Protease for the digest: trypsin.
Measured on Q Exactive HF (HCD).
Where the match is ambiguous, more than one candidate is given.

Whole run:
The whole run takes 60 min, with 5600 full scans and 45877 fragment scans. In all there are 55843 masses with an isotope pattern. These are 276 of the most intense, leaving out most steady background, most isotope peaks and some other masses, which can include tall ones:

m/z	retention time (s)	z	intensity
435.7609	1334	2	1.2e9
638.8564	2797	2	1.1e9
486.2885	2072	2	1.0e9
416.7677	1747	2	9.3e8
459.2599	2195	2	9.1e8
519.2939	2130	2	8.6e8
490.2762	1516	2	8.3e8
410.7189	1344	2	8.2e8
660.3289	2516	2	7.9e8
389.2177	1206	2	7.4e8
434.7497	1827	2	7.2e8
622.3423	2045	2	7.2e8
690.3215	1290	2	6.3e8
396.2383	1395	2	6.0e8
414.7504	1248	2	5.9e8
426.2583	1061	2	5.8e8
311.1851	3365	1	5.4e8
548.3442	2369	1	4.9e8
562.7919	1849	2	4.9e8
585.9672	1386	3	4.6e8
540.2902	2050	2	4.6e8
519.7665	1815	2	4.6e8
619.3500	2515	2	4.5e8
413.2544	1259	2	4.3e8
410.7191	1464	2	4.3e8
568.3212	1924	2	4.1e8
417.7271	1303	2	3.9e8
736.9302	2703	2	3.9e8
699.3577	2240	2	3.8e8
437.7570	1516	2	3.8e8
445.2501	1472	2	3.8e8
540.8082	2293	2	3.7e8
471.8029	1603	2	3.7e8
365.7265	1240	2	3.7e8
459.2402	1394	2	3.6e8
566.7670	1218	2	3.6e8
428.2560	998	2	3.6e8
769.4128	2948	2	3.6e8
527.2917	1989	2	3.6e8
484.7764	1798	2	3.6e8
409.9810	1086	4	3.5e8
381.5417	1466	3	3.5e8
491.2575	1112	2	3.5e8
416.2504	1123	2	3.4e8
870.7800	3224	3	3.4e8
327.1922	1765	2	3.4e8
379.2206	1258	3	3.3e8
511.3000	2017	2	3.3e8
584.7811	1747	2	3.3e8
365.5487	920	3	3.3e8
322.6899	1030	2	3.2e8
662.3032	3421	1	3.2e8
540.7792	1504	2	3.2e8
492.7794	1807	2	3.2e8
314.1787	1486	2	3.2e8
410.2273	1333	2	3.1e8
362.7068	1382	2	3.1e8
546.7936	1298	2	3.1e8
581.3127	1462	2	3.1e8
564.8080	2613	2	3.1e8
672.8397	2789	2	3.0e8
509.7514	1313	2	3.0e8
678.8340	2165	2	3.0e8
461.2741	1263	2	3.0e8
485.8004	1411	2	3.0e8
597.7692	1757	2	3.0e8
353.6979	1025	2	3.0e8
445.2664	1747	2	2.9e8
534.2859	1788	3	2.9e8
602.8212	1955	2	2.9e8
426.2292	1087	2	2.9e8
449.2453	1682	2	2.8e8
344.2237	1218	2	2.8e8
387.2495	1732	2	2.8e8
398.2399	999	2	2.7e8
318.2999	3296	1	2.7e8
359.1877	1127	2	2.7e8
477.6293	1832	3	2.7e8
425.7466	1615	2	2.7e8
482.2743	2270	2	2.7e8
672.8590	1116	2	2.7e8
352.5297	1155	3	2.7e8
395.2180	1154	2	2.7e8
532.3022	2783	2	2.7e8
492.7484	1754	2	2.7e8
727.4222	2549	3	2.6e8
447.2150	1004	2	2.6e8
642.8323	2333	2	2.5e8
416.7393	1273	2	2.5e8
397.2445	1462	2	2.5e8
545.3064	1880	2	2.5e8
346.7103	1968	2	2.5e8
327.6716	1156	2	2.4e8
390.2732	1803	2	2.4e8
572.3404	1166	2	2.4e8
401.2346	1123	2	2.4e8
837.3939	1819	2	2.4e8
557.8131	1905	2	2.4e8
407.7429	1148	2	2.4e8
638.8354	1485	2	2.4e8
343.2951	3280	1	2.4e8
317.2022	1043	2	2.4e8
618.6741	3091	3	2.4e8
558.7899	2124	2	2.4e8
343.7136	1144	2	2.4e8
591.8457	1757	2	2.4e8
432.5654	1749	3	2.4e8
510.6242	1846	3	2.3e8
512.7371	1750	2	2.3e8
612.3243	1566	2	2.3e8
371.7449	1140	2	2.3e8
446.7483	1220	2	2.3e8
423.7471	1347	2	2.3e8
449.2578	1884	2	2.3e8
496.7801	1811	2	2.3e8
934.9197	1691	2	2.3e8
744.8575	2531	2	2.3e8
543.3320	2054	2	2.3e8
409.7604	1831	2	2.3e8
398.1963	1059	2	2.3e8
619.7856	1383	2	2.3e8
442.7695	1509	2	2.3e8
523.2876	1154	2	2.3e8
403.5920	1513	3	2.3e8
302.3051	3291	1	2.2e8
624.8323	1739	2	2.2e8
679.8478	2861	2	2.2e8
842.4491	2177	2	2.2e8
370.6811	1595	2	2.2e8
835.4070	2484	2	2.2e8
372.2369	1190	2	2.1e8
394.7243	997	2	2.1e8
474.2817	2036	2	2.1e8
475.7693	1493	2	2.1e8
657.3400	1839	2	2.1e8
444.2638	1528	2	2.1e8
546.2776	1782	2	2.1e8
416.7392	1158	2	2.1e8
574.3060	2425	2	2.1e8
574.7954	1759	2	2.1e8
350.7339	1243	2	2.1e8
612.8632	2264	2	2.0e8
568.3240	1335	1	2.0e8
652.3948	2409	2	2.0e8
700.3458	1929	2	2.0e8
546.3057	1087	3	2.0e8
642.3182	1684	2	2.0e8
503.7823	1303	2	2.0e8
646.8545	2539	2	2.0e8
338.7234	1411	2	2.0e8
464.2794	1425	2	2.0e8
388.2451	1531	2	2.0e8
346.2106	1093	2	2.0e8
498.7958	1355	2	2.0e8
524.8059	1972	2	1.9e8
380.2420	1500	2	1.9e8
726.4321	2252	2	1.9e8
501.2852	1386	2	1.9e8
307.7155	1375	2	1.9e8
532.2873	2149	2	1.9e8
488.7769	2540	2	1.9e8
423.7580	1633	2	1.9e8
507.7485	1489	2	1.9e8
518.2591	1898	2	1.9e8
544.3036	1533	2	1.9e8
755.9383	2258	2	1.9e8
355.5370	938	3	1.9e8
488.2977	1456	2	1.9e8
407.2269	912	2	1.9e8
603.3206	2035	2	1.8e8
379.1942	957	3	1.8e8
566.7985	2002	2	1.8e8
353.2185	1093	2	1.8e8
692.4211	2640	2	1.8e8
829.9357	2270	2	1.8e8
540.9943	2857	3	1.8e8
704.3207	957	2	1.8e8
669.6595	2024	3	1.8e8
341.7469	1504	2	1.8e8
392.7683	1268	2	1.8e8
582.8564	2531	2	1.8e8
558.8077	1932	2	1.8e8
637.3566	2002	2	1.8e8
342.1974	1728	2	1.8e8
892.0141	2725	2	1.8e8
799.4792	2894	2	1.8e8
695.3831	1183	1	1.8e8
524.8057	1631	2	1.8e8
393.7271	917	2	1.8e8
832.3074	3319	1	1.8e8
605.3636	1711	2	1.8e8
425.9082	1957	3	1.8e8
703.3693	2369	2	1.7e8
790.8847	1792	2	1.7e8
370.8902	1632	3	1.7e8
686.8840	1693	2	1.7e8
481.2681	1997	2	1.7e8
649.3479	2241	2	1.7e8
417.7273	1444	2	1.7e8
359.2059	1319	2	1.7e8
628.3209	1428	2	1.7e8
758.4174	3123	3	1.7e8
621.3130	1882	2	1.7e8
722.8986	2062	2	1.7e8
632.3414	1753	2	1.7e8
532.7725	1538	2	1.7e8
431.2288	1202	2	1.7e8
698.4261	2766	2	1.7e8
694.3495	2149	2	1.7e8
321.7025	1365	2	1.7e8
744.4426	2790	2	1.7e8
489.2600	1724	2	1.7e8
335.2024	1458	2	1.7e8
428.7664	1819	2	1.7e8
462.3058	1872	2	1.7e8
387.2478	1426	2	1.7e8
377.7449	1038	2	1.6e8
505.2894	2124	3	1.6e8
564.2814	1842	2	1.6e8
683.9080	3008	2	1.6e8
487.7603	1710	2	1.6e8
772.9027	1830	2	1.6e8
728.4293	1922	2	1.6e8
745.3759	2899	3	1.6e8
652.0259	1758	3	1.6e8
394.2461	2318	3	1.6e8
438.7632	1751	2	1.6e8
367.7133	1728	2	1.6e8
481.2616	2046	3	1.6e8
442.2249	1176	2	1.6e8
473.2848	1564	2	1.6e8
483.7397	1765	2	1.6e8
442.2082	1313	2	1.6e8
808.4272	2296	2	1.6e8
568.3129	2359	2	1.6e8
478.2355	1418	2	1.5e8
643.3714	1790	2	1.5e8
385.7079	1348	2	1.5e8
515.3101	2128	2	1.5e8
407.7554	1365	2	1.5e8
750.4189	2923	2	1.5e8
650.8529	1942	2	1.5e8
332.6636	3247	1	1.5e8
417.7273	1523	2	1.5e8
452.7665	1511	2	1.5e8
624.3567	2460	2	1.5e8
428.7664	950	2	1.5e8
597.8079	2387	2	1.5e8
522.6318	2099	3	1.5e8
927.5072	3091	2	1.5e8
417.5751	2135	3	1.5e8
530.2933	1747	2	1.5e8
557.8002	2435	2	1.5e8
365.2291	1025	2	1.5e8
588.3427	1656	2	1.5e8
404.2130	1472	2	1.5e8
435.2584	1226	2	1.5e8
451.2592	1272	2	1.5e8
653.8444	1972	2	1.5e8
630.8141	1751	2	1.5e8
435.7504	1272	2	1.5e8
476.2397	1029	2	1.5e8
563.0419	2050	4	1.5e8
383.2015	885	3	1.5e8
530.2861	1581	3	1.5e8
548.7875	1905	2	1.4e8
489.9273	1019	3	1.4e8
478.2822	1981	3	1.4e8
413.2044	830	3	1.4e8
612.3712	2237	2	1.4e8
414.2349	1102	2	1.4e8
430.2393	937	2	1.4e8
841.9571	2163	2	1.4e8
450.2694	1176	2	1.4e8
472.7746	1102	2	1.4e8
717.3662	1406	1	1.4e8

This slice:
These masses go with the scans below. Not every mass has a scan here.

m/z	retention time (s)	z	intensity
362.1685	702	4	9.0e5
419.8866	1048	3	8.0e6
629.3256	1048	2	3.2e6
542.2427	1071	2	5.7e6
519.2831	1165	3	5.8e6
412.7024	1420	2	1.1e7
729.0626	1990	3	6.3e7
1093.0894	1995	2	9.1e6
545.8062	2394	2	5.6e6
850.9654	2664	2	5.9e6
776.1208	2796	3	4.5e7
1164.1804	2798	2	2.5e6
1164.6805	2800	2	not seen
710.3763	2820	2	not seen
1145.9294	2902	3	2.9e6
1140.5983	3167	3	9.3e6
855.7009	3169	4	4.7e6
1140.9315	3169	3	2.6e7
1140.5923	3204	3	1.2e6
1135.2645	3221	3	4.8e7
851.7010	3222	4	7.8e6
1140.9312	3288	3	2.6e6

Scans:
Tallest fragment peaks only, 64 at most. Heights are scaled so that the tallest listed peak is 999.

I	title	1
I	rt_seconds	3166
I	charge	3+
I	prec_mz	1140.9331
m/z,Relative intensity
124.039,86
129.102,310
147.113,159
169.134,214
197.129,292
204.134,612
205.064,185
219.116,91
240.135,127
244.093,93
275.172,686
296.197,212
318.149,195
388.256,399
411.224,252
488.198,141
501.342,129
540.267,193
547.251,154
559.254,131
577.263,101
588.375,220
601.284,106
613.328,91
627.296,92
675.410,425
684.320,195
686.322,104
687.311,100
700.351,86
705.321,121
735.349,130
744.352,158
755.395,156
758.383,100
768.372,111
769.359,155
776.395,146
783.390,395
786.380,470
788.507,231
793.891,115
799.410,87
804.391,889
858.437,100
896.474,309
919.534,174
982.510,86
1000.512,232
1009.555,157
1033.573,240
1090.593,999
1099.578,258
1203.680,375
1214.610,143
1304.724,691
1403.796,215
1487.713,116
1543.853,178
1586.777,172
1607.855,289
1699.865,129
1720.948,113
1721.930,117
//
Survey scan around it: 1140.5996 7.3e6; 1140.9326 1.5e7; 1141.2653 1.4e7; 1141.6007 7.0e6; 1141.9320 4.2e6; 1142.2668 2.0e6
Peak identities: y1 +K (147.11); y2 +G (204.13); y3 +A (275.17); y4 +L (388.26); y5 +L (501.34); y6 +S (588.38); y7 +S (675.41); y9 +ML (919.53); y10 +N (1033.57); y11 +G (1090.59); y12 +L (1203.68); y13 +T (1304.72); y14 +V (1403.80); y16 +GM[+15.9949] (1607.86); y17 +L (1720.95); b5 (577.26); b6 +Q (705.32); b7 +V (804.39); b9 +PV (1000.51); b10 +V (1099.58); b11 +D (1214.61); b14 +ESG (1487.71); b14^2+ (744.35); b15 +V (1586.78); b15^2+ (793.89); b16 +I (1699.87); y1-18 (129.10); y16-64 (1543.85); b2-18 (240.14); b5-18 (559.25); b6-18 (687.31); b7-18 (786.38); b9-18 (982.51); b14-18^2+ (735.35); a7 (776.40); internal VP-28 (169.13); internal VP (197.13); internal GM[+15.9949] (205.06); internal DQ (244.09); internal VPV (296.20); internal LGM[+15.9949] (318.15); internal PVVD (411.22); internal PVVDE (540.27); internal PVVDES (627.30)
Call: EKGFDQVPVVDESGVILGM[+15.9949]VTLGNMLSSLLAGK via the M+1 peak
Confidence: confident

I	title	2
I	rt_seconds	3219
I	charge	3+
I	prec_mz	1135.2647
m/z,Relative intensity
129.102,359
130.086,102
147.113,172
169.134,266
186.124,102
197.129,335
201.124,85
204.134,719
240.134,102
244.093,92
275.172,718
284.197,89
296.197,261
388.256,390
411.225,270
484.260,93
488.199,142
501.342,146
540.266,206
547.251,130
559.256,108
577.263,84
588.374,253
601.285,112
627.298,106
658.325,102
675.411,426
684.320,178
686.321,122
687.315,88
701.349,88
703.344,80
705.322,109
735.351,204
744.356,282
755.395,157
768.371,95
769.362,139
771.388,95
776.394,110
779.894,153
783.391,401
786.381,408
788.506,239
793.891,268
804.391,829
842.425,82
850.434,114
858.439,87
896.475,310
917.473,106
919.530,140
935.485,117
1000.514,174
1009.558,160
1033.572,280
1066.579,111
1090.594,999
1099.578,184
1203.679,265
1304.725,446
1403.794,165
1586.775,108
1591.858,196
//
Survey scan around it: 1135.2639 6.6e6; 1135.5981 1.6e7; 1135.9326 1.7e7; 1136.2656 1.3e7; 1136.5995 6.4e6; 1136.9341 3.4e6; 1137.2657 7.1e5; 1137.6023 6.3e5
Peak identities: y1 +K (147.11); y2 +G (204.13); y3 +A (275.17); y4 +L (388.26); y5 +L (501.34); y6 +S (588.37); y7 +S (675.41); y9 +ML (919.53); y10 +N (1033.57); y11 +G (1090.59); y12 +L (1203.68); y13 +T (1304.73); y14 +V (1403.79); y16 +GM (1591.86); b5 (577.26); b6 +Q (705.32); b7 +V (804.39); b9 +PV (1000.51); b10 +V (1099.58); b14^2+ (744.36); b15 +V (1586.78); b15^2+ (793.89); b16^2+ +I (850.43); b18^2+ +LG (935.49); y1-18 (129.10); y1-17 (130.09); y2-18 (186.12); b2-18 (240.13); b5-18 (559.26); b6-18 (687.32); b7-18 (786.38); b14-18^2+ (735.35); a7 (776.39); internal VP-28 (169.13); internal VP (197.13); internal VT (201.12); internal DQ (244.09); internal ILG (284.20); internal VPV (296.20); internal PVVD (411.23); internal PVVDE (540.27); internal PVVDES (627.30)
Call: EKGFDQVPVVDESGVILGMVTLGNMLSSLLAGK
Confidence: confident

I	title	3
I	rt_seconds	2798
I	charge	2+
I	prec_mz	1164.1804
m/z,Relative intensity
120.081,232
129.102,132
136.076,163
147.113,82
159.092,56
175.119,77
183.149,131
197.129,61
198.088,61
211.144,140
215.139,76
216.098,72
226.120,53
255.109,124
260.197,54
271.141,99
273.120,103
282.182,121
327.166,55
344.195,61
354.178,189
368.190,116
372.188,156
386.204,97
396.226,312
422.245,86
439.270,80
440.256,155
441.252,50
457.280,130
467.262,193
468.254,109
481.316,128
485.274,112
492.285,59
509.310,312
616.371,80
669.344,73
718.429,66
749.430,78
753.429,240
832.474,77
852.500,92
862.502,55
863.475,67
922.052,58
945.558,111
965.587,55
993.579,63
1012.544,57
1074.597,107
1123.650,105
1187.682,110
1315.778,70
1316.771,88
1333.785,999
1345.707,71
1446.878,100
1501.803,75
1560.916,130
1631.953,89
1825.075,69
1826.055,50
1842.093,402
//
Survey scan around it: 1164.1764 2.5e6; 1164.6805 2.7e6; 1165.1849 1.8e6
Peak identities: y1 +K (147.11); y2 +L (260.20); y5 +NIE (616.37); y6 +H (753.43); y7 +V (852.50); y8 +L (965.59); y10 +GT (1123.65); y12 +PL (1333.79); y13 +I (1446.88); y14 +N (1560.92); y15 +A (1631.95); y17 +PL (1842.09); b3 +VGN (271.14); b4 +T (372.19); b5 +L (485.27); b10 (993.58); y12-18 (1315.78); y12-17 (1316.77); y17-17 (1825.08); b4-18 (354.18); b5-18 (467.26); b5-17 (468.25); b8-17 (749.43); b9-17 (863.48); a2 (129.10); a4 (344.20); a5 (457.28); internal LP-28 (183.15); internal TL-18 (197.13); internal NT-18 (198.09); internal LP (211.14); internal TL (215.14); internal NT (216.10); internal GNT-18 (255.11); internal GNT (273.12); internal PLA (282.18); internal GNTL (386.20); internal PLAN (396.23); internal PLANI (509.31)
Call: VGNTLPLANIPLGTLVHNIELK via the M+1 peak
Confidence: confident

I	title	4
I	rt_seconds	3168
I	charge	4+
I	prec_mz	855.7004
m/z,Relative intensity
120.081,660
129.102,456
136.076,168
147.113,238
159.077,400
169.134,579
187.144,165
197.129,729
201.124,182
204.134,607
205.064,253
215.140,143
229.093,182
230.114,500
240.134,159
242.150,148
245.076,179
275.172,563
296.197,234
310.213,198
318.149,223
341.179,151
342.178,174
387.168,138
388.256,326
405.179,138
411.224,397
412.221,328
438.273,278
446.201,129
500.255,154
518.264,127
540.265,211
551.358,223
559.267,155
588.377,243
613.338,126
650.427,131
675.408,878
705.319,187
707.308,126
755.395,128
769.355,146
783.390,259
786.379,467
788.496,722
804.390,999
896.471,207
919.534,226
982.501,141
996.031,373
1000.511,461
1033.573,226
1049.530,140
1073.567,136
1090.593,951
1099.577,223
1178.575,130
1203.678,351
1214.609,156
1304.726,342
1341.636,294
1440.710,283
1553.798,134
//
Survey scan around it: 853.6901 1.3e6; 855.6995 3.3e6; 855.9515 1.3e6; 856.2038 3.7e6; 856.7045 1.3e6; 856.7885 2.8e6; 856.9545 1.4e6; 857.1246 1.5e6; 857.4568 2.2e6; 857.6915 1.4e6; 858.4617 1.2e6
Compared with scan 2, the neutral mass is about 16.00 Da heavier. Shared peaks include that scan's y4, y6, y7, y9, y10, y11, y12 and y13.
Peak identities: y1 +K (147.11); y2 +G (204.13); y3 +A (275.17); y4 +L (388.26); y6 +SL (588.38); y7 +S (675.41); y8 +L (788.50); y9 +M (919.53); y10 +N (1033.57); y11 +G (1090.59); y12 +L (1203.68); y13 +T (1304.73); b6 (705.32); b7 +V (804.39); b9 +PV (1000.51); b10 +V (1099.58); b11 +D (1214.61); y1-18 (129.10); y11-17 (1073.57); b2-18 (240.13); b7-18 (786.38); b9-18 (982.50); b20-18^2+ (1049.53); internal VP-28 (169.13); internal TL-28 (187.14); internal VP (197.13); internal VT (201.12); internal GM[+15.9949] (205.06); internal TL (215.14); internal LAG (242.15); internal DE (245.08); internal VPV (296.20); internal LGM[+15.9949] (318.15); internal GM[+15.9949]VT (405.18); internal PVVD (411.22); internal PVVDE (540.27); imm(F) (120.08)
Call: EKGFDQVPVVDESGVILGM[+15.9949]VTLGNMLSSLLAGK
Confidence: confident

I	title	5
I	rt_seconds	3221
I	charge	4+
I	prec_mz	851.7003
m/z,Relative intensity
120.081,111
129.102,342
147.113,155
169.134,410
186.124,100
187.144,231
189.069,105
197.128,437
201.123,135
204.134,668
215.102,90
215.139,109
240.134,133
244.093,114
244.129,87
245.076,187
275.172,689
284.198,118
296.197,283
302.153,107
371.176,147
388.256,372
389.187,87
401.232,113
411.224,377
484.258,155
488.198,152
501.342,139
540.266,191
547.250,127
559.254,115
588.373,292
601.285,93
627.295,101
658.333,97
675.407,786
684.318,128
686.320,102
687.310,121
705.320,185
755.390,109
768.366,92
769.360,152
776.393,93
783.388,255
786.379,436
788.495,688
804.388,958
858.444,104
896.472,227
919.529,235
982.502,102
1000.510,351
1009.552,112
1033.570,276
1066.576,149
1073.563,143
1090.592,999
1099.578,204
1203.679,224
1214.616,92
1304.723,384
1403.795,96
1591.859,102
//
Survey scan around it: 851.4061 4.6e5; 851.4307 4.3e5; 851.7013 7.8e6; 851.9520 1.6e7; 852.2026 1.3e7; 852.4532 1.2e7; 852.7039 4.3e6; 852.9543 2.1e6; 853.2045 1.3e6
Same neutral mass as scan 2, in a different charge state and at about the same time. Recurring here: scan 2's y7, y9, y10, y11, y12, y13, y14 and y16.
Peak identities: y1 +K (147.11); y2 +G (204.13); y3 +A (275.17); y4 +L (388.26); y5 +L (501.34); y6 +S (588.37); y7 +S (675.41); y8 +L (788.50); y9 +M (919.53); y10 +N (1033.57); y11 +G (1090.59); y12 +L (1203.68); y13 +T (1304.72); y14 +V (1403.80); y16 +GM (1591.86); b6 (705.32); b7 +V (804.39); b9 +PV (1000.51); b10 +V (1099.58); b11 +D (1214.62); y1-18 (129.10); y2-18 (186.12); y11-17 (1073.56); b2-18 (240.13); b5-18 (559.25); b6-18 (687.31); b7-18 (786.38); b9-18 (982.50); a7 (776.39); internal VP-28 (169.13); internal TL-28 (187.14); internal GM (189.07); internal VP (197.13); internal VT (201.12); internal VD (215.10); internal TL (215.14); internal DQ (244.09); internal SGV (244.13); internal DE (245.08); internal ILG (284.20); internal VPV (296.20); internal LGM (302.15); internal GMVT (389.19); internal PVVD (411.22); internal PVVDE (540.27); internal PVVDES (627.30); imm(F) (120.08)
Call: EKGFDQVPVVDESGVILGMVTLGNMLSSLLAGK
Confidence: confident

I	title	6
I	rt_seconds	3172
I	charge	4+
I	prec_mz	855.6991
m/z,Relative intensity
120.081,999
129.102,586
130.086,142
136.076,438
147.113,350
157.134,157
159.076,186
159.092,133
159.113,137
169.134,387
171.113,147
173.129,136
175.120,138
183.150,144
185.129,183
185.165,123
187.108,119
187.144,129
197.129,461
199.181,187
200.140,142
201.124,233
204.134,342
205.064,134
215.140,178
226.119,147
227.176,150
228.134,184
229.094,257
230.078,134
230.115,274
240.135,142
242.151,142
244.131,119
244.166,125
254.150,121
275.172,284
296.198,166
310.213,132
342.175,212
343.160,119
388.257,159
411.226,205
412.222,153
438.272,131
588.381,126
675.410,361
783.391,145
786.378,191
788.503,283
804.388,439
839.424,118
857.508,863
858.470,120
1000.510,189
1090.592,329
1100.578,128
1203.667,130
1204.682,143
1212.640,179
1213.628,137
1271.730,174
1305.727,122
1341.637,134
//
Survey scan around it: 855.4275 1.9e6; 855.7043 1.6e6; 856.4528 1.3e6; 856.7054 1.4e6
Same precursor as scan 4 and at about the same time. Shared peaks include scan 4's b9, y1, y2, y3, y4, y7, y11 and y12.
Peak identities: y1 +K (147.11); y2 +G (204.13); y3 +A (275.17); y4 +L (388.26); y7 +SSL (675.41); y11 (1090.59); y12 +L (1203.67); b7 (804.39); b9 +PV (1000.51); y1-18 (129.10); y1-17 (130.09); y2-17 (187.11); b2-18 (240.14); b7-18 (786.38); internal SGV-18 (226.12); internal LAG (242.15); internal SGV (244.13); internal VPV (296.20); internal DQV (343.16); internal PVVD (411.23); imm(F) (120.08)
Call: EKGFDQVPVVDESGVILGM[+15.9949]VTLGNMLSSLLAGK
Confidence: probable

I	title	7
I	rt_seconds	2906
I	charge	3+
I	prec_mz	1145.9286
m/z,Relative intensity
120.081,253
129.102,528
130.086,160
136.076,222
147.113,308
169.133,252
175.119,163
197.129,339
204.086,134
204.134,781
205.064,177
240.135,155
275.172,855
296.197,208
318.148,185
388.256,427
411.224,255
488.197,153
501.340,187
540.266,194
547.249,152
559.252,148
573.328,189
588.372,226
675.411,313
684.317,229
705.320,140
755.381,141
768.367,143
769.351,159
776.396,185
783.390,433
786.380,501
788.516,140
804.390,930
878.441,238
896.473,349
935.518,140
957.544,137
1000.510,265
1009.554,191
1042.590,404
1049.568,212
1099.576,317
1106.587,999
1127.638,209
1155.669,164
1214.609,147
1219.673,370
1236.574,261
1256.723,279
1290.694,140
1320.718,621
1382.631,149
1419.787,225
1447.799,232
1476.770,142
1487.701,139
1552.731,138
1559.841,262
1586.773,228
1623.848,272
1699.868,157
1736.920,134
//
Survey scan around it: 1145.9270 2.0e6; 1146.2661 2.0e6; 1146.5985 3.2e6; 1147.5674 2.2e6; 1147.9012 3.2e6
Against scan 4, this peptide measures about 15.99 Da heavier. Shared peaks include that scan's b9, b10, b11, y1, y2, y3, y4 and y6. Shifted by that mass: that scan's y9 to 935.52, y10 to 1049.57, y11 to 1106.59, y12 to 1219.67, y13 to 1320.72.
Peak identities: y1 +K (147.11); y2 +G (204.13); y3 +A (275.17); y4 +L (388.26); y5 +L (501.34); y6 +S (588.37); y9 +M[+15.9949]LS (935.52); y10 +N (1049.57); y11 +G (1106.59); y12 +L (1219.67); y13 +T (1320.72); y14 +V (1419.79); y16 +GM[+15.9949] (1623.85); y17 +L (1736.92); b6 (705.32); b7 +V (804.39); b9 +PV (1000.51); b10 +V (1099.58); b11 +D (1214.61); b14 +ESG (1487.70); b15 +V (1586.77); b16 +I (1699.87); y1-18 (129.10); y1-17 (130.09); y11-64 (1042.59); y12-64 (1155.67); y13-64 (1256.72); y16-64 (1559.84); b2-18 (240.14); b5-18 (559.25); b7-18 (786.38); a7 (776.40); internal VP-28 (169.13); internal VP (197.13); internal GM[+15.9949] (205.06); internal VPV (296.20); internal LGM[+15.9949] (318.15); internal PVVD (411.22); internal PVVDE (540.27); imm(F) (120.08)
Call: EKGFDQVPVVDESGVILGM[+15.9949]VTLGNM[+15.9949]LSSLLAGK
Confidence: confident

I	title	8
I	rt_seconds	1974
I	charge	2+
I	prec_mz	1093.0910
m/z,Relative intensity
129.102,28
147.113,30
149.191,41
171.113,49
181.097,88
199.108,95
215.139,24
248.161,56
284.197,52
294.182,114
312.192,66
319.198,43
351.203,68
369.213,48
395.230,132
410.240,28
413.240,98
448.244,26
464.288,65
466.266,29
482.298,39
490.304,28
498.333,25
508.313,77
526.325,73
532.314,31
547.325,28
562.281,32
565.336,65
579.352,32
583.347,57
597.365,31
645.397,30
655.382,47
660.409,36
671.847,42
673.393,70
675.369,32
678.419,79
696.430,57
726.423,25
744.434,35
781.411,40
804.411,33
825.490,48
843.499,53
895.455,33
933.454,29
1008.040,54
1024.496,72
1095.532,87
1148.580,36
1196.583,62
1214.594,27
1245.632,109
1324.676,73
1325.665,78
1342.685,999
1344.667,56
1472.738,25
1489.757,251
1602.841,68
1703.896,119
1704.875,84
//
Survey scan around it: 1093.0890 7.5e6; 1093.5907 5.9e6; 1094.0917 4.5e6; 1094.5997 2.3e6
Peak identities: y1 +K (147.11); y2 +T (248.16); y3 +A (319.20); y4 +E (448.24); y5 +N (562.28); y6 +L (675.37); y7 +E (804.41); y8 +E (933.45); y10 +SK (1148.58); y11 +P (1245.63); y12 +P (1342.69); y12^2+ (671.85); y13 +F (1489.76); y14 +L (1602.84); y15 +T (1703.90); y18^2+ +PTI (1008.04); b2 +VA (171.11); b4 +PT (369.21); b5 +I (482.30); b6 +T (583.35); b7 +L (696.43); b8 +F (843.50); y1-18 (129.10); y12-18 (1324.68); y12-17 (1325.67); y13-17 (1472.74); b4-18 (351.20); b5-18 (464.29); b6-18 (565.34); b7-18 (678.42); b8-18 (825.49); internal PT-18 (181.10); internal PT (199.11); internal TI (215.14); internal PTI-18 (294.18); internal PTI (312.19); internal PPSK (410.24); internal PTIT (413.24); internal PTITL (526.33); internal PTITLF (673.39)
Call: VAPTITLFPPSKEELNEATK
Confidence: confident

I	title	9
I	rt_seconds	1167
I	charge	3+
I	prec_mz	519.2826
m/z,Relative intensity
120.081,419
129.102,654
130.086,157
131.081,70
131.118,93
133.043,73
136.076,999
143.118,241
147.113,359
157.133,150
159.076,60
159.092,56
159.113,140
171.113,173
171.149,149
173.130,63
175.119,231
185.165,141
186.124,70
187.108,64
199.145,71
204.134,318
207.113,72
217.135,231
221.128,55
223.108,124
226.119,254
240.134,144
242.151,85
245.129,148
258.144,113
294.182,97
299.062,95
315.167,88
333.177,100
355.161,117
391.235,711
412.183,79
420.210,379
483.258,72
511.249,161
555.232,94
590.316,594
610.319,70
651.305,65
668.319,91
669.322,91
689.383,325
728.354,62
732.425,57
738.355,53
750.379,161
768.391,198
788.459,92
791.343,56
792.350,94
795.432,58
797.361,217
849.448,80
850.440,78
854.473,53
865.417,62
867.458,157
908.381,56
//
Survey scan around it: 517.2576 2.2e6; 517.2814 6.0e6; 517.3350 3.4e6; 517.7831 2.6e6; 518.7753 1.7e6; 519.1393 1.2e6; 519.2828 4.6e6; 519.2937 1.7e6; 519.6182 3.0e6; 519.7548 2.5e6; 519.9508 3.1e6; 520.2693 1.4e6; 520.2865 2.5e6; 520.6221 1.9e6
Peak identities: y1 +K (147.11); y2 +G (204.13); y3 +E (333.18); y4 +S (420.21); y6 +AV (590.32); y7 +V (689.38); y8 +V (788.46); b2 +EK (258.14); b4 +PQ (483.26); b6 +EG (669.32); b7 +V (768.39); b8 +V (867.46); y1-18 (129.10); y1-17 (130.09); y2-18 (186.12); y2-17 (187.11); y3-18 (315.17); b2-18 (240.13); b6-18 (651.31); b7-18 (750.38); b8-18 (849.45); b8-17 (850.44); internal PQE (355.16); internal PQEG (412.18); internal PQEGV (511.25); internal PQEGVV (610.32)
Call: EKPQEGVVVAVSEGK
Confidence: confident

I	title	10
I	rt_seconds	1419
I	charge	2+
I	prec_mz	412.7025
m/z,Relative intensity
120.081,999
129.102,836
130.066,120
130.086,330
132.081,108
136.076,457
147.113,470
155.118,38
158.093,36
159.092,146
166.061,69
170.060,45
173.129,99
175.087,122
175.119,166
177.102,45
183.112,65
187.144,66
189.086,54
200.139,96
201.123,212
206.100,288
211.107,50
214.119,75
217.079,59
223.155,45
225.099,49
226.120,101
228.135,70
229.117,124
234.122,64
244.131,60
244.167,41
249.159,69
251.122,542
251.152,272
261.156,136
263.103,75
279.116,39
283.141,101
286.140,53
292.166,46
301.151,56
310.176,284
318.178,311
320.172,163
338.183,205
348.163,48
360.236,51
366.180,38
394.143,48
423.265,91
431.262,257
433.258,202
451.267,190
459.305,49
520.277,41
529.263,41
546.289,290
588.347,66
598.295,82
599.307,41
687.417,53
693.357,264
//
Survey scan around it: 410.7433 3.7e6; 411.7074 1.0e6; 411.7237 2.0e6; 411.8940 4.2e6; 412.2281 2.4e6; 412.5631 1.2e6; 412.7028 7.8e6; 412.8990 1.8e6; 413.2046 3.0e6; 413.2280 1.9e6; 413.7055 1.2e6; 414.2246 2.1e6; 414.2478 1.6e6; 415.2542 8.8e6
Peak identities: y1 +K (147.11); y2 +N (261.16); y3 +G (318.18); y4 +I (431.26); y5 +D (546.29); y6 +F (693.36); b2 +MF (279.12); b3 +D (394.14); y1-18 (129.10); y1-17 (130.09); y2-17 (244.13); y3-17 (301.15); y5-17 (529.26); a2 (251.12); internal DI-28 (201.12); internal DI (229.12); internal FD (263.10); internal DIG (286.14); imm(F) (120.08)
Call: MFDIGNK
Confidence: confident

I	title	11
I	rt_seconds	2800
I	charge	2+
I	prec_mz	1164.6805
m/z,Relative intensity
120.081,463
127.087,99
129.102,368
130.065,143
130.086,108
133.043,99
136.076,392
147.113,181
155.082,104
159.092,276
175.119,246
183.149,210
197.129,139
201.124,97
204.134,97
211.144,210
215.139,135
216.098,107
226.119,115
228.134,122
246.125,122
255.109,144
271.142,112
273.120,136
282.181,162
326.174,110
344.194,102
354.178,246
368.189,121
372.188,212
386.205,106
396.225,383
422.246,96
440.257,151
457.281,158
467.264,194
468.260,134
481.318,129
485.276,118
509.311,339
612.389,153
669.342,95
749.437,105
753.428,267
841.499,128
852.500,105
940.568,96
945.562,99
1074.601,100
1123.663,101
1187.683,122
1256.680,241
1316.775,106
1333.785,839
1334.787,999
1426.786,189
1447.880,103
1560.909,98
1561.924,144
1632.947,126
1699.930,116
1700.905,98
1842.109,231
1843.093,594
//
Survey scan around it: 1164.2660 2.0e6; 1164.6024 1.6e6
Peak identities: y1 +K (147.11); y6 (753.43); y7 +V (852.50); y10 +GTL (1123.66); y12 +PL (1333.79); y14 +NI (1560.91); y17 +PLA (1842.11); b3 +VGN (271.14); b4 +T (372.19); b5 +L (485.28); y1-17 (130.09); y12-17 (1316.78); b4-18 (354.18); b5-18 (467.26); b8-17 (749.44); a2 (129.10); a4 (344.19); a5 (457.28); internal GNT-18 (255.11); internal GNT (273.12); internal PLA (282.18); internal GNTL (386.21); internal PLAN (396.23); internal PLANI (509.31); y12 isotope (1334.79); y14 isotope (1561.92)
Call: VGNTLPLANIPLGTLVHNIELK via the M+2 peak
Confidence: likely
Could also be: VGNTLPLAN[+0.9840]IPLGTLVHNIELK via the M+1 peak (unlikely)
Either deamidation, or the instrument picked a heavier isotope.

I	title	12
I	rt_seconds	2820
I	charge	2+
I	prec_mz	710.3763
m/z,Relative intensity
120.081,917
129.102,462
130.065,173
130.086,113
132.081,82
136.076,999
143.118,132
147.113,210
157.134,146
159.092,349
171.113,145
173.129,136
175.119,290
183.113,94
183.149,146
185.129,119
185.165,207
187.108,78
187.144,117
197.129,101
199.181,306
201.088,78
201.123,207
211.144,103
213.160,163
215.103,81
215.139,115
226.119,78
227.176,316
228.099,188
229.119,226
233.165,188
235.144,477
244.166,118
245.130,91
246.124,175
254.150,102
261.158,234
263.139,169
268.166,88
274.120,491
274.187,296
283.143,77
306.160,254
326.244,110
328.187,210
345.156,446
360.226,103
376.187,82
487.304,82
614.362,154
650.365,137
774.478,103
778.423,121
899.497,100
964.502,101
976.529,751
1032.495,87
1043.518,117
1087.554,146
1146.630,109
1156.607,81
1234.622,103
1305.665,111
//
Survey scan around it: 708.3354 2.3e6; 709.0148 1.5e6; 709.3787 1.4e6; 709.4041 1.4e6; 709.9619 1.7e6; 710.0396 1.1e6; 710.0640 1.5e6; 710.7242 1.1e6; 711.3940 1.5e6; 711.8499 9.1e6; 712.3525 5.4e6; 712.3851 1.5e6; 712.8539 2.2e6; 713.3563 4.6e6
Peak identities: y1 +R (175.12); y2 +M (306.16); y8 (976.53); y10 +AV (1146.63); b2 +SW (274.12); b3 +A (345.16); a2 (246.12); internal AVP (268.17); internal LVD (328.19); internal FVL (360.23); imm(F) (120.08); imm(W) (159.09)
Call: SWAVPFVLVDMR
Confidence: likely

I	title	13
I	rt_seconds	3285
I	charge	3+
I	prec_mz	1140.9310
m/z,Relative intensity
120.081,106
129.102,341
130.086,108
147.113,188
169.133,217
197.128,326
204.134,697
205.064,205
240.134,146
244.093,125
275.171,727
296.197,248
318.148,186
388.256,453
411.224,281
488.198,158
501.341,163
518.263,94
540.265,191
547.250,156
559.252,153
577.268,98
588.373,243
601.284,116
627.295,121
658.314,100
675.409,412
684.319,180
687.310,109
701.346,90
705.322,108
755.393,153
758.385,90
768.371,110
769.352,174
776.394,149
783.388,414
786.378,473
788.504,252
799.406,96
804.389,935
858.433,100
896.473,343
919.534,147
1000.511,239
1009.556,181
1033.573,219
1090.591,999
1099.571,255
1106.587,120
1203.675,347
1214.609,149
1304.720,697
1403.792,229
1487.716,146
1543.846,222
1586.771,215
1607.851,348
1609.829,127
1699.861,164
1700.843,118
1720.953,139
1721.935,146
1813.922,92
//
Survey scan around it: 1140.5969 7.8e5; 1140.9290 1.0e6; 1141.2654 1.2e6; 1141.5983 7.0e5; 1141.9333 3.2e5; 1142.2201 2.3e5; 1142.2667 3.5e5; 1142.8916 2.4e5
Peak identities: y1 +K (147.11); y2 +G (204.13); y3 +A (275.17); y4 +L (388.26); y5 +L (501.34); y6 +S (588.37); y7 +S (675.41); y9 +ML (919.53); y10 +N (1033.57); y11 +G (1090.59); y12 +L (1203.68); y13 +T (1304.72); y14 +V (1403.79); y16 +GM[+15.9949] (1607.85); y17 +L (1720.95); b5 (577.27); b6 +Q (705.32); b7 +V (804.39); b9 +PV (1000.51); b10 +V (1099.57); b11 +D (1214.61); b14 +ESG (1487.72); b15 +V (1586.77); b16 +I (1699.86); y1-18 (129.10); y1-17 (130.09); y16-64 (1543.85); b2-18 (240.13); b5-18 (559.25); b6-18 (687.31); b7-18 (786.38); a7 (776.39); internal VP-28 (169.13); internal VP (197.13); internal GM[+15.9949] (205.06); internal DQ (244.09); internal VPV (296.20); internal LGM[+15.9949] (318.15); internal PVVD (411.22); internal PVVDE (540.27); internal PVVDES (627.30); imm(F) (120.08)
Call: EKGFDQVPVVDESGVILGM[+15.9949]VTLGNMLSSLLAGK via the M+1 peak
Confidence: confident

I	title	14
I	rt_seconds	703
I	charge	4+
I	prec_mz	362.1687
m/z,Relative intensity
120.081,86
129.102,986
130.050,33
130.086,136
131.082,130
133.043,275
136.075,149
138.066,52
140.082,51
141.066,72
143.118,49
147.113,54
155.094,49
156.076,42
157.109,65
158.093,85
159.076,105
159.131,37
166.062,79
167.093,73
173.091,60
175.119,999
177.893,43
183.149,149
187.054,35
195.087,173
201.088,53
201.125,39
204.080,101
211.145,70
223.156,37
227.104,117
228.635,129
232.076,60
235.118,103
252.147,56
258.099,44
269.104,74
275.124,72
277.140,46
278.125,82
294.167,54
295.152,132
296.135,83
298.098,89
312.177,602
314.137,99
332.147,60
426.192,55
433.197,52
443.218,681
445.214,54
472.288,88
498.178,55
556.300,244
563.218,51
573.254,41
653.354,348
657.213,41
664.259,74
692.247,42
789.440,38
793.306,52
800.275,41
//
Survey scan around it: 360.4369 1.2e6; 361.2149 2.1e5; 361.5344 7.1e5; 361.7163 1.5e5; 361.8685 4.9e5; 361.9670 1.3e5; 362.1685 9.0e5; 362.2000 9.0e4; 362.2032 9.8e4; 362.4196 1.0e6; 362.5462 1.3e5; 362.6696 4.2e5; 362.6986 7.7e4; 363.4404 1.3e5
Peak identities: y1 +R (175.12); y2 +H (312.18); y3 +M (443.22); y4 +L (556.30); y5 +P (653.35); b2 +TG (159.08); b3 +H (296.14); b4 +H (433.20); b6 +C[+57.0215]A (664.26); b7 +E (793.31); y1-18 (157.11); y1-17 (158.09); y2-18 (294.17); y2-17 (295.15); y3-17 (426.19); b2-18 (141.07); b3-18 (278.13); a2 (131.08); internal GH-28 (167.09); internal AE-28 (173.09); internal PL-28 (183.15); internal GH (195.09); internal AE (201.09); internal C[+57.0215]A-28 (204.08); internal PL (211.15); internal EP (227.10); internal C[+57.0215]A (232.08); internal MH (269.10); internal HH (275.12); internal HC[+57.0215] (298.10); internal GHH (332.15); internal HC[+57.0215]AE (498.18); imm(C(cam)) (133.04)
Call: TGHHC[+57.0215]AEPLMHR
Confidence: confident

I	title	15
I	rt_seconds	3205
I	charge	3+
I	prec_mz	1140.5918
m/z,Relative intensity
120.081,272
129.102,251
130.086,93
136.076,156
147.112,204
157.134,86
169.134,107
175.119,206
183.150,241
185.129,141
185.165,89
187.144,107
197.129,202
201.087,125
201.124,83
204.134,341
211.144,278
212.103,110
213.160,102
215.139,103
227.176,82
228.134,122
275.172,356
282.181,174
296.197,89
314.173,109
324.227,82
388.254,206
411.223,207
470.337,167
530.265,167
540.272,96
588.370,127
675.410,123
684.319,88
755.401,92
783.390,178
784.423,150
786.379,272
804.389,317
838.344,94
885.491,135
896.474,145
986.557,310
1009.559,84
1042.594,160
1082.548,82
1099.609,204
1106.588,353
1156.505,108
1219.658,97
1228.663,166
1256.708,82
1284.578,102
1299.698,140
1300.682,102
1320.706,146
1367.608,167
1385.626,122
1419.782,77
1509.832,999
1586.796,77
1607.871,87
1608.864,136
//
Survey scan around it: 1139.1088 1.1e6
The same neutral mass as scan 6, at another charge. A modification may sit on another residue here, which would move the fragments between the two sites. The peaks in common include scan 6's b7, y1, y2, y3, y4 and y7.
Peak identities: y1 +K (147.11); y2 +G (204.13); y3 +A (275.17); y4 +L (388.25); y6 +SL (588.37); y7 +S (675.41); y11 (1106.59); y12 +L (1219.66); y13 +T (1320.71); y14 +V (1419.78); y16 +GM (1607.87); b7 (804.39); b15 (1586.80); y1-18 (129.10); y1-17 (130.09); y11-64 (1042.59); y20-18^2+ (986.56); y26-18^2+ (1299.70); b7-18 (786.38); b10-17 (1082.55); internal VPV (296.20); internal VVD (314.17); internal PVVD (411.22); imm(F) (120.08); y16 isotope (1608.86)
Call: EKGFDQVPVVDESGVILGMVTLGNM[+15.9949]LSSLLAGK
Confidence: probable

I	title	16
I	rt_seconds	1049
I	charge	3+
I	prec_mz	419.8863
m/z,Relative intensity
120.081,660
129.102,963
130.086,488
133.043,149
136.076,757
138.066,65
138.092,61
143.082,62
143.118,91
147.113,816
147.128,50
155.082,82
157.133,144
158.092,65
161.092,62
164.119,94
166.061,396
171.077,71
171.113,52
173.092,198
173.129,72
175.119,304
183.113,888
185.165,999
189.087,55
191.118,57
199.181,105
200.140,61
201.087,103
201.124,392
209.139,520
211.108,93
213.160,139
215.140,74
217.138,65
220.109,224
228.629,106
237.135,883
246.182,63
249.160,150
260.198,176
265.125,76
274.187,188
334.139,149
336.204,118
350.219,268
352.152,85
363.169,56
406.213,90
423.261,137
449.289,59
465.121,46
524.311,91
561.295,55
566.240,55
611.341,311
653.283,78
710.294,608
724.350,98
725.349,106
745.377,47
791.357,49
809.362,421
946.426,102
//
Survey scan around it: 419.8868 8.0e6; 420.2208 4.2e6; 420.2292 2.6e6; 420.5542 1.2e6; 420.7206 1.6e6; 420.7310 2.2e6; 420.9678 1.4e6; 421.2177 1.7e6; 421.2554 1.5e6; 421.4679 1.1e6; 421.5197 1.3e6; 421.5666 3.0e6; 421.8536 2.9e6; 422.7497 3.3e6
Peak identities: y1 +K (147.11); y2 +V (246.18); y3 +C[+57.0215] (406.21); y4 +C[+57.0215] (566.24); y5 +S (653.28); y6 +G (710.29); y7 +V (809.36); y8 +H (946.43); b2 +VI (213.16); b4 +VH (449.29); y1-18 (129.10); y1-17 (130.09); y7-18 (791.36); a2 (185.17); internal VHV (336.20); internal IVH (350.22); internal GSC[+57.0215]C[+57.0215] (465.12); imm(C(cam)) (133.04)
Call: VIVHVGSC[+57.0215]C[+57.0215]VK
Confidence: confident

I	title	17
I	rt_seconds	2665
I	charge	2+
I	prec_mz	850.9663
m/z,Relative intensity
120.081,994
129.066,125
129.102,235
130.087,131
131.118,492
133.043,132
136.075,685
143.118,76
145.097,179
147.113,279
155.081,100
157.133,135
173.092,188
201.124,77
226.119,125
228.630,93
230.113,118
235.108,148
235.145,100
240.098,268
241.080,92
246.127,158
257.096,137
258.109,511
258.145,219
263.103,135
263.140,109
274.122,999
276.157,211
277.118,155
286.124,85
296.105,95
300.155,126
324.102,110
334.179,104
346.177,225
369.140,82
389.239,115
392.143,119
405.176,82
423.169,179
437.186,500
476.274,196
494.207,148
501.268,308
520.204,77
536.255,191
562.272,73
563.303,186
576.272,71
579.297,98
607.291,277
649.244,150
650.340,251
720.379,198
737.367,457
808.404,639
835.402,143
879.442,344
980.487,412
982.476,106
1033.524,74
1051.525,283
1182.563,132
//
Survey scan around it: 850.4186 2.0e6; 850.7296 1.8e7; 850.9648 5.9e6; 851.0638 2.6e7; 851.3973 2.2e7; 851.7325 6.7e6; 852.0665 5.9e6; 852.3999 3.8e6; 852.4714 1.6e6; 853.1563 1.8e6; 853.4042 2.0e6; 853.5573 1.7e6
Peak identities: no ion series assigned
Call: none found
A peptide near this m/z would explain some peaks: LC[+57.0215]YVALDFEQEMATAASSSSLEK (3+, m/z 850.73): y1 (147.11); b2 (274.12); y2 (276.16); y3 (389.24); b3 (437.19); y4 (476.27); b4 (536.26); y5 (563.30); b5 (607.29); y6 (650.34); b6 (720.38); y7 (737.37); y8 (808.40); b7 (835.40); y9 (879.44); y10 (980.49); b8 (982.48); y11 (1051.53); y12 (1182.56)

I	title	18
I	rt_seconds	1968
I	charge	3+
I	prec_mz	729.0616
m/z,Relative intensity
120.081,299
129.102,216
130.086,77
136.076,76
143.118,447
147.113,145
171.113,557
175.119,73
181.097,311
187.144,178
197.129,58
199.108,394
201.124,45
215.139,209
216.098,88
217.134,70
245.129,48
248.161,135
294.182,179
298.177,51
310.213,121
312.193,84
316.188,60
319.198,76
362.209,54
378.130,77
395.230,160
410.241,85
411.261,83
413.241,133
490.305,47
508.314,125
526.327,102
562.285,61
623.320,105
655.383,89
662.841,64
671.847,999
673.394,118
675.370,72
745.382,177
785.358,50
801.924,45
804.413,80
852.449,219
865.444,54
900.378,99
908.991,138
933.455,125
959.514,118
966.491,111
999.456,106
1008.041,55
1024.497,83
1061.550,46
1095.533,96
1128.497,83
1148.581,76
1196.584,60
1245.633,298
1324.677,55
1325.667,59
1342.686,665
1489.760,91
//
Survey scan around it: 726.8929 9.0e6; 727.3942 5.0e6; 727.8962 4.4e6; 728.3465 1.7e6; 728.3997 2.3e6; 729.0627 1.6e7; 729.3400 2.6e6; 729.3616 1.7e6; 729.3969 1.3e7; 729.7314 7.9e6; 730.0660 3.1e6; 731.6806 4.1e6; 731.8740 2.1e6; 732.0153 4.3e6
The same neutral mass as scan 8, in a different charge state and at about the same time. The peaks in common include scan 8's y7, y8, y10, y11, y12, y12^2+, y13 and y18^2+.
Peak identities: y1 +K (147.11); y2 +T (248.16); y3 +A (319.20); y5 +NE (562.29); y6 +L (675.37); y7 +E (804.41); y8 +E (933.46); y9 +K (1061.55); y10 +S (1148.58); y11 +P (1245.63); y11^2+ (623.32); y12 +P (1342.69); y12^2+ (671.85); y13 +F (1489.76); y13^2+ (745.38); y14^2+ +L (801.92); y15^2+ +T (852.45); y16^2+ +I (908.99); y17^2+ +T (959.51); y18^2+ +P (1008.04); b2 +VA (171.11); y1-18 (129.10); y1-17 (130.09); y12-18 (1324.68); y12-17 (1325.67); y12-18^2+ (662.84); a2 (143.12); internal PT-18 (181.10); internal TI-28 (187.14); internal TI-18 (197.13); internal PT (199.11); internal TI (215.14); internal FP-28 (217.13); internal FP (245.13); internal PTI-18 (294.18); internal TIT-18 (298.18); internal PTI (312.19); internal TIT (316.19); internal TLF (362.21); internal PPSK (410.24); internal PTIT (413.24); internal PTITL (526.33); internal PTITLF (673.39); imm(F) (120.08)
Call: VAPTITLFPPSKEELNEATK
Confidence: confident

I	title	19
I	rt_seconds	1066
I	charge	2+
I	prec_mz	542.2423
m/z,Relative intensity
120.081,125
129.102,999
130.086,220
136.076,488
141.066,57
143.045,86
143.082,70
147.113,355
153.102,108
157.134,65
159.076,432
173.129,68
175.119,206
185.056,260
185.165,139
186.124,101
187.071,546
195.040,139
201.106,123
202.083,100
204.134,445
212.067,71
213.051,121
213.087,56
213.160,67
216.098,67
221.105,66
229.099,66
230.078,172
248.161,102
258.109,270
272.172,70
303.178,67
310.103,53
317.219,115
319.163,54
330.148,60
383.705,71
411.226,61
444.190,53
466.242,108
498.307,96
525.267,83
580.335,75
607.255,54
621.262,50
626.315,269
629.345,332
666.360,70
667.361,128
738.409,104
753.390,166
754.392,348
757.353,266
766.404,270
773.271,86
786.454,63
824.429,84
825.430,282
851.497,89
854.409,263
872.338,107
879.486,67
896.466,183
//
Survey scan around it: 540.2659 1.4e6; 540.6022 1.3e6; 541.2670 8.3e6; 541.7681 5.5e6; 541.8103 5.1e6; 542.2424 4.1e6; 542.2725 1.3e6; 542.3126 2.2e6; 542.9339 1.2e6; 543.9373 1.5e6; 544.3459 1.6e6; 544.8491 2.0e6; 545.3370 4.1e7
Peak identities: y1 +K (147.11); y2 +T (248.16); y3 +Y (411.23); y4 +N (525.27); y5 +T (626.32); y6 +M (757.35); y7 +P (854.41); b2 +DN (230.08); y1-18 (129.10); y1-17 (130.09); b2-18 (212.07); b2-17 (213.05); b3-17 (310.10); a2 (202.08); internal PMT (330.15); internal NPMT (444.19); internal PMTNY (607.26); imm(Y) (136.08)
Call: DNPMTNYTK
Confidence: confident

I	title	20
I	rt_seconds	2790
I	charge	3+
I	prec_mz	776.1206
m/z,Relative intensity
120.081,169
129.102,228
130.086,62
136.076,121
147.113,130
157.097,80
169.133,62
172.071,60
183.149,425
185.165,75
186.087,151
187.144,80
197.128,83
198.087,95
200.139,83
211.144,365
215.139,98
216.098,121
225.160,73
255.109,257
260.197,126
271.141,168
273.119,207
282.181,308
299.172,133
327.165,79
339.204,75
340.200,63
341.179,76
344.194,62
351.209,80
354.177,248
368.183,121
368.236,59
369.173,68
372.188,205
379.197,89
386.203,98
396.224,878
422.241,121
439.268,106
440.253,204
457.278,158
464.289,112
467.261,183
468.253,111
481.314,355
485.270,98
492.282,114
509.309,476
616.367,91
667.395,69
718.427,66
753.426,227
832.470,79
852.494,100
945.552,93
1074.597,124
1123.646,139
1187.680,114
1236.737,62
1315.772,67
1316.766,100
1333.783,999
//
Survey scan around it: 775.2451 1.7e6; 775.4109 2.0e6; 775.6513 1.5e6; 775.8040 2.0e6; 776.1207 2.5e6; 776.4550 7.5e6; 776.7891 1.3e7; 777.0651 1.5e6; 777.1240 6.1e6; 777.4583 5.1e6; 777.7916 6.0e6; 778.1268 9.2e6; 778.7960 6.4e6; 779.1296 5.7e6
Peak identities: y1 +K (147.11); y2 +L (260.20); y5 +NIE (616.37); y6 +H (753.43); y7 +V (852.49); y10 +GTL (1123.65); y11 +L (1236.74); y12 +P (1333.78); y12^2+ (667.40); b2 +VG (157.10); b3 +N (271.14); b4 +T (372.19); b5 +L (485.27); y1-17 (130.09); y12-18 (1315.77); y12-17 (1316.77); b4-18 (354.18); b5-18 (467.26); a2 (129.10); a4 (344.19); a5 (457.28); internal GNT-18 (255.11); internal GNT (273.12); internal PLA (282.18); internal LAN (299.17); internal GNTL (386.20); internal PLAN (396.22); internal PLANI (509.31)
Call: VGNTLPLANIPLGTLVHNIELK
Confidence: confident

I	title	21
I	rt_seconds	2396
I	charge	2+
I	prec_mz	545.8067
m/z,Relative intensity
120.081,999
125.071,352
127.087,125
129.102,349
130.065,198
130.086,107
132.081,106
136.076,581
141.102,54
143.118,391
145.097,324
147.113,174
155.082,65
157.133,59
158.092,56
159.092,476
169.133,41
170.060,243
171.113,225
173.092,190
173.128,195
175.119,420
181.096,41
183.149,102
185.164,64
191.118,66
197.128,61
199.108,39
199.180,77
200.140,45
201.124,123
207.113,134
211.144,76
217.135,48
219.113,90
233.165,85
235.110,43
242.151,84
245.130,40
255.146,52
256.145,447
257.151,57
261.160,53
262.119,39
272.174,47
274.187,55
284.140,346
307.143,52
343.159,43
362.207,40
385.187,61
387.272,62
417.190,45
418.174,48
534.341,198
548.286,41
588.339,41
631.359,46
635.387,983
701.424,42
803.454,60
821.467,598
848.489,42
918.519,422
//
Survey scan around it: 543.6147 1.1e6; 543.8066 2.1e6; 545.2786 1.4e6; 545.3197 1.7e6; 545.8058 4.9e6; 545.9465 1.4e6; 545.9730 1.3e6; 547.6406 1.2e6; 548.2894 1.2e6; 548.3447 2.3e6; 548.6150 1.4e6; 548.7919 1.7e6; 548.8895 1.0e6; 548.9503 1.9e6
Peak identities: y1 +R (175.12); y2 +V (274.19); y3 +L (387.27); y4 +F (534.34); y5 +T (635.39); y6 +W (821.47); y7 +P (918.52); b2 +AT (173.09); y1-17 (158.09); y6-18 (803.45); b2-18 (155.08); a2 (145.10); a3 (242.15); internal TP-28 (171.11); internal TP-18 (181.10); internal TP (199.11); internal FL-28 (233.17); internal PW-28 (256.15); internal FL (261.16); internal PW (284.14); internal TFL (362.21); internal TPW (385.19); internal WTFL (548.29); imm(F) (120.08); imm(W) (159.09)
Call: ATPWTFLVR
Confidence: confident

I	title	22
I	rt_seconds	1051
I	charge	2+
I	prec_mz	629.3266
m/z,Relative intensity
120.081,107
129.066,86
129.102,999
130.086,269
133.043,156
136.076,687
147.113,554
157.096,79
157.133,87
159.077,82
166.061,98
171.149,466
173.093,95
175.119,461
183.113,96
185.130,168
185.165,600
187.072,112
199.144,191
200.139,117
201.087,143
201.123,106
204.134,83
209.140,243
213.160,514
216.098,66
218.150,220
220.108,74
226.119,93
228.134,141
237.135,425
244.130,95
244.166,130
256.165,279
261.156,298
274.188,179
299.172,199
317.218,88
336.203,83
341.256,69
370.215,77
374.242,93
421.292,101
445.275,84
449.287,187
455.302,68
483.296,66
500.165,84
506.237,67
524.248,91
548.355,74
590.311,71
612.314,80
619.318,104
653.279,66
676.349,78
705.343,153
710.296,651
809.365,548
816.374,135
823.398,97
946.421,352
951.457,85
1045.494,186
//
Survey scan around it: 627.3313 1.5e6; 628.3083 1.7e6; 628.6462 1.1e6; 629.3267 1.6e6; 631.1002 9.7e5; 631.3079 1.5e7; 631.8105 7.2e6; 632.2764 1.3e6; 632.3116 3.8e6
Same neutral mass as scan 16, at another charge and at about the same time. Recurring here: scan 16's b2, b4, y1, y5, y6, y7 and y8.
Peak identities: y1 +K (147.11); y5 (653.28); y6 +G (710.30); y7 +V (809.37); y8 +H (946.42); y9 +V (1045.49); b2 +VI (213.16); b4 +VH (449.29); b5 +V (548.36); y1-18 (129.10); y1-17 (130.09); a2 (185.17); a4 (421.29); internal VGS-18 (226.12); internal VGS (244.13); internal VHV (336.20); imm(C(cam)) (133.04)
Call: VIVHVGSC[+57.0215]C[+57.0215]VK
Confidence: confident

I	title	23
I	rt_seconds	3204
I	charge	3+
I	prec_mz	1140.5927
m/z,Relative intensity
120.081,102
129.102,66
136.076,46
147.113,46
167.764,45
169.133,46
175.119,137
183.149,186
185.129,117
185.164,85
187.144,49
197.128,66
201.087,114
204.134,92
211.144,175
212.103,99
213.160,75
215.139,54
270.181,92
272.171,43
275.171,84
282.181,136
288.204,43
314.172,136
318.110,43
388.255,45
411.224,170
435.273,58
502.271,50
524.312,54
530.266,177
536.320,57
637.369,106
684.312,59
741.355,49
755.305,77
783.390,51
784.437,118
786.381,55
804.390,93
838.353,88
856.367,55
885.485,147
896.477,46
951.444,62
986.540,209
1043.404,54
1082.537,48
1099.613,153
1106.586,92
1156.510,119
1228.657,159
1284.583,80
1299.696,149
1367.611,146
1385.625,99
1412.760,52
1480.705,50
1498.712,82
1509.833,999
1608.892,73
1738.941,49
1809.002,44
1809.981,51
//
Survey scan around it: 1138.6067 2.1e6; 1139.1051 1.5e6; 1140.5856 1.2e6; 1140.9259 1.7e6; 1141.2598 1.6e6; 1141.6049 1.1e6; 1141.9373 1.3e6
The same precursor as scan 15 and at about the same time. Recurring here: scan 15's b7, y1, y2, y3, y4 and y11.
Peak identities: y1 +K (147.11); y2 +G (204.13); y3 +A (275.17); y4 +L (388.26); y11 (1106.59); b7 (804.39); y1-18 (129.10); y26-18^2+ (1299.70); b7-18 (786.38); imm(F) (120.08)
Call: EKGFDQVPVVDESGVILGMVTLGNM[+15.9949]LSSLLAGK
Confidence: possible

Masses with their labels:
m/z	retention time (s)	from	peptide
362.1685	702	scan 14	TGHHC[+57.0215]AEPLMHR
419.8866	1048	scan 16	VIVHVGSC[+57.0215]C[+57.0215]VK
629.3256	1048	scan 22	VIVHVGSC[+57.0215]C[+57.0215]VK
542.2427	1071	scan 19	DNPMTNYTK
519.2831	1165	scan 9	EKPQEGVVVAVSEGK
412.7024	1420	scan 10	MFDIGNK
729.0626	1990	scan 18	VAPTITLFPPSKEELNEATK
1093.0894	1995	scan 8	VAPTITLFPPSKEELNEATK
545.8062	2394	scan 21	ATPWTFLVR
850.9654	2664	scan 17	unknown
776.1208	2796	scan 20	VGNTLPLANIPLGTLVHNIELK
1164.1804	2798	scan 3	VGNTLPLANIPLGTLVHNIELK via the M+1 peak
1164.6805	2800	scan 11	VGNTLPLANIPLGTLVHNIELK via the M+2 peak (uncertain)
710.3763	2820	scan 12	SWAVPFVLVDMR (uncertain)
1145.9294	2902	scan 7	EKGFDQVPVVDESGVILGM[+15.9949]VTLGNM[+15.9949]LSSLLAGK
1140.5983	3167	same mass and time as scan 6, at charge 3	EKGFDQVPVVDESGVILGM[+15.9949]VTLGNMLSSLLAGK
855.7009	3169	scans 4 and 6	EKGFDQVPVVDESGVILGM[+15.9949]VTLGNMLSSLLAGK
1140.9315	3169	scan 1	EKGFDQVPVVDESGVILGM[+15.9949]VTLGNMLSSLLAGK via the M+1 peak
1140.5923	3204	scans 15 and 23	EKGFDQVPVVDESGVILGMVTLGNM[+15.9949]LSSLLAGK
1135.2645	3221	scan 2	EKGFDQVPVVDESGVILGMVTLGNMLSSLLAGK
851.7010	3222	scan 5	EKGFDQVPVVDESGVILGMVTLGNMLSSLLAGK
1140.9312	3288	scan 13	EKGFDQVPVVDESGVILGM[+15.9949]VTLGNMLSSLLAGK via the M+1 peak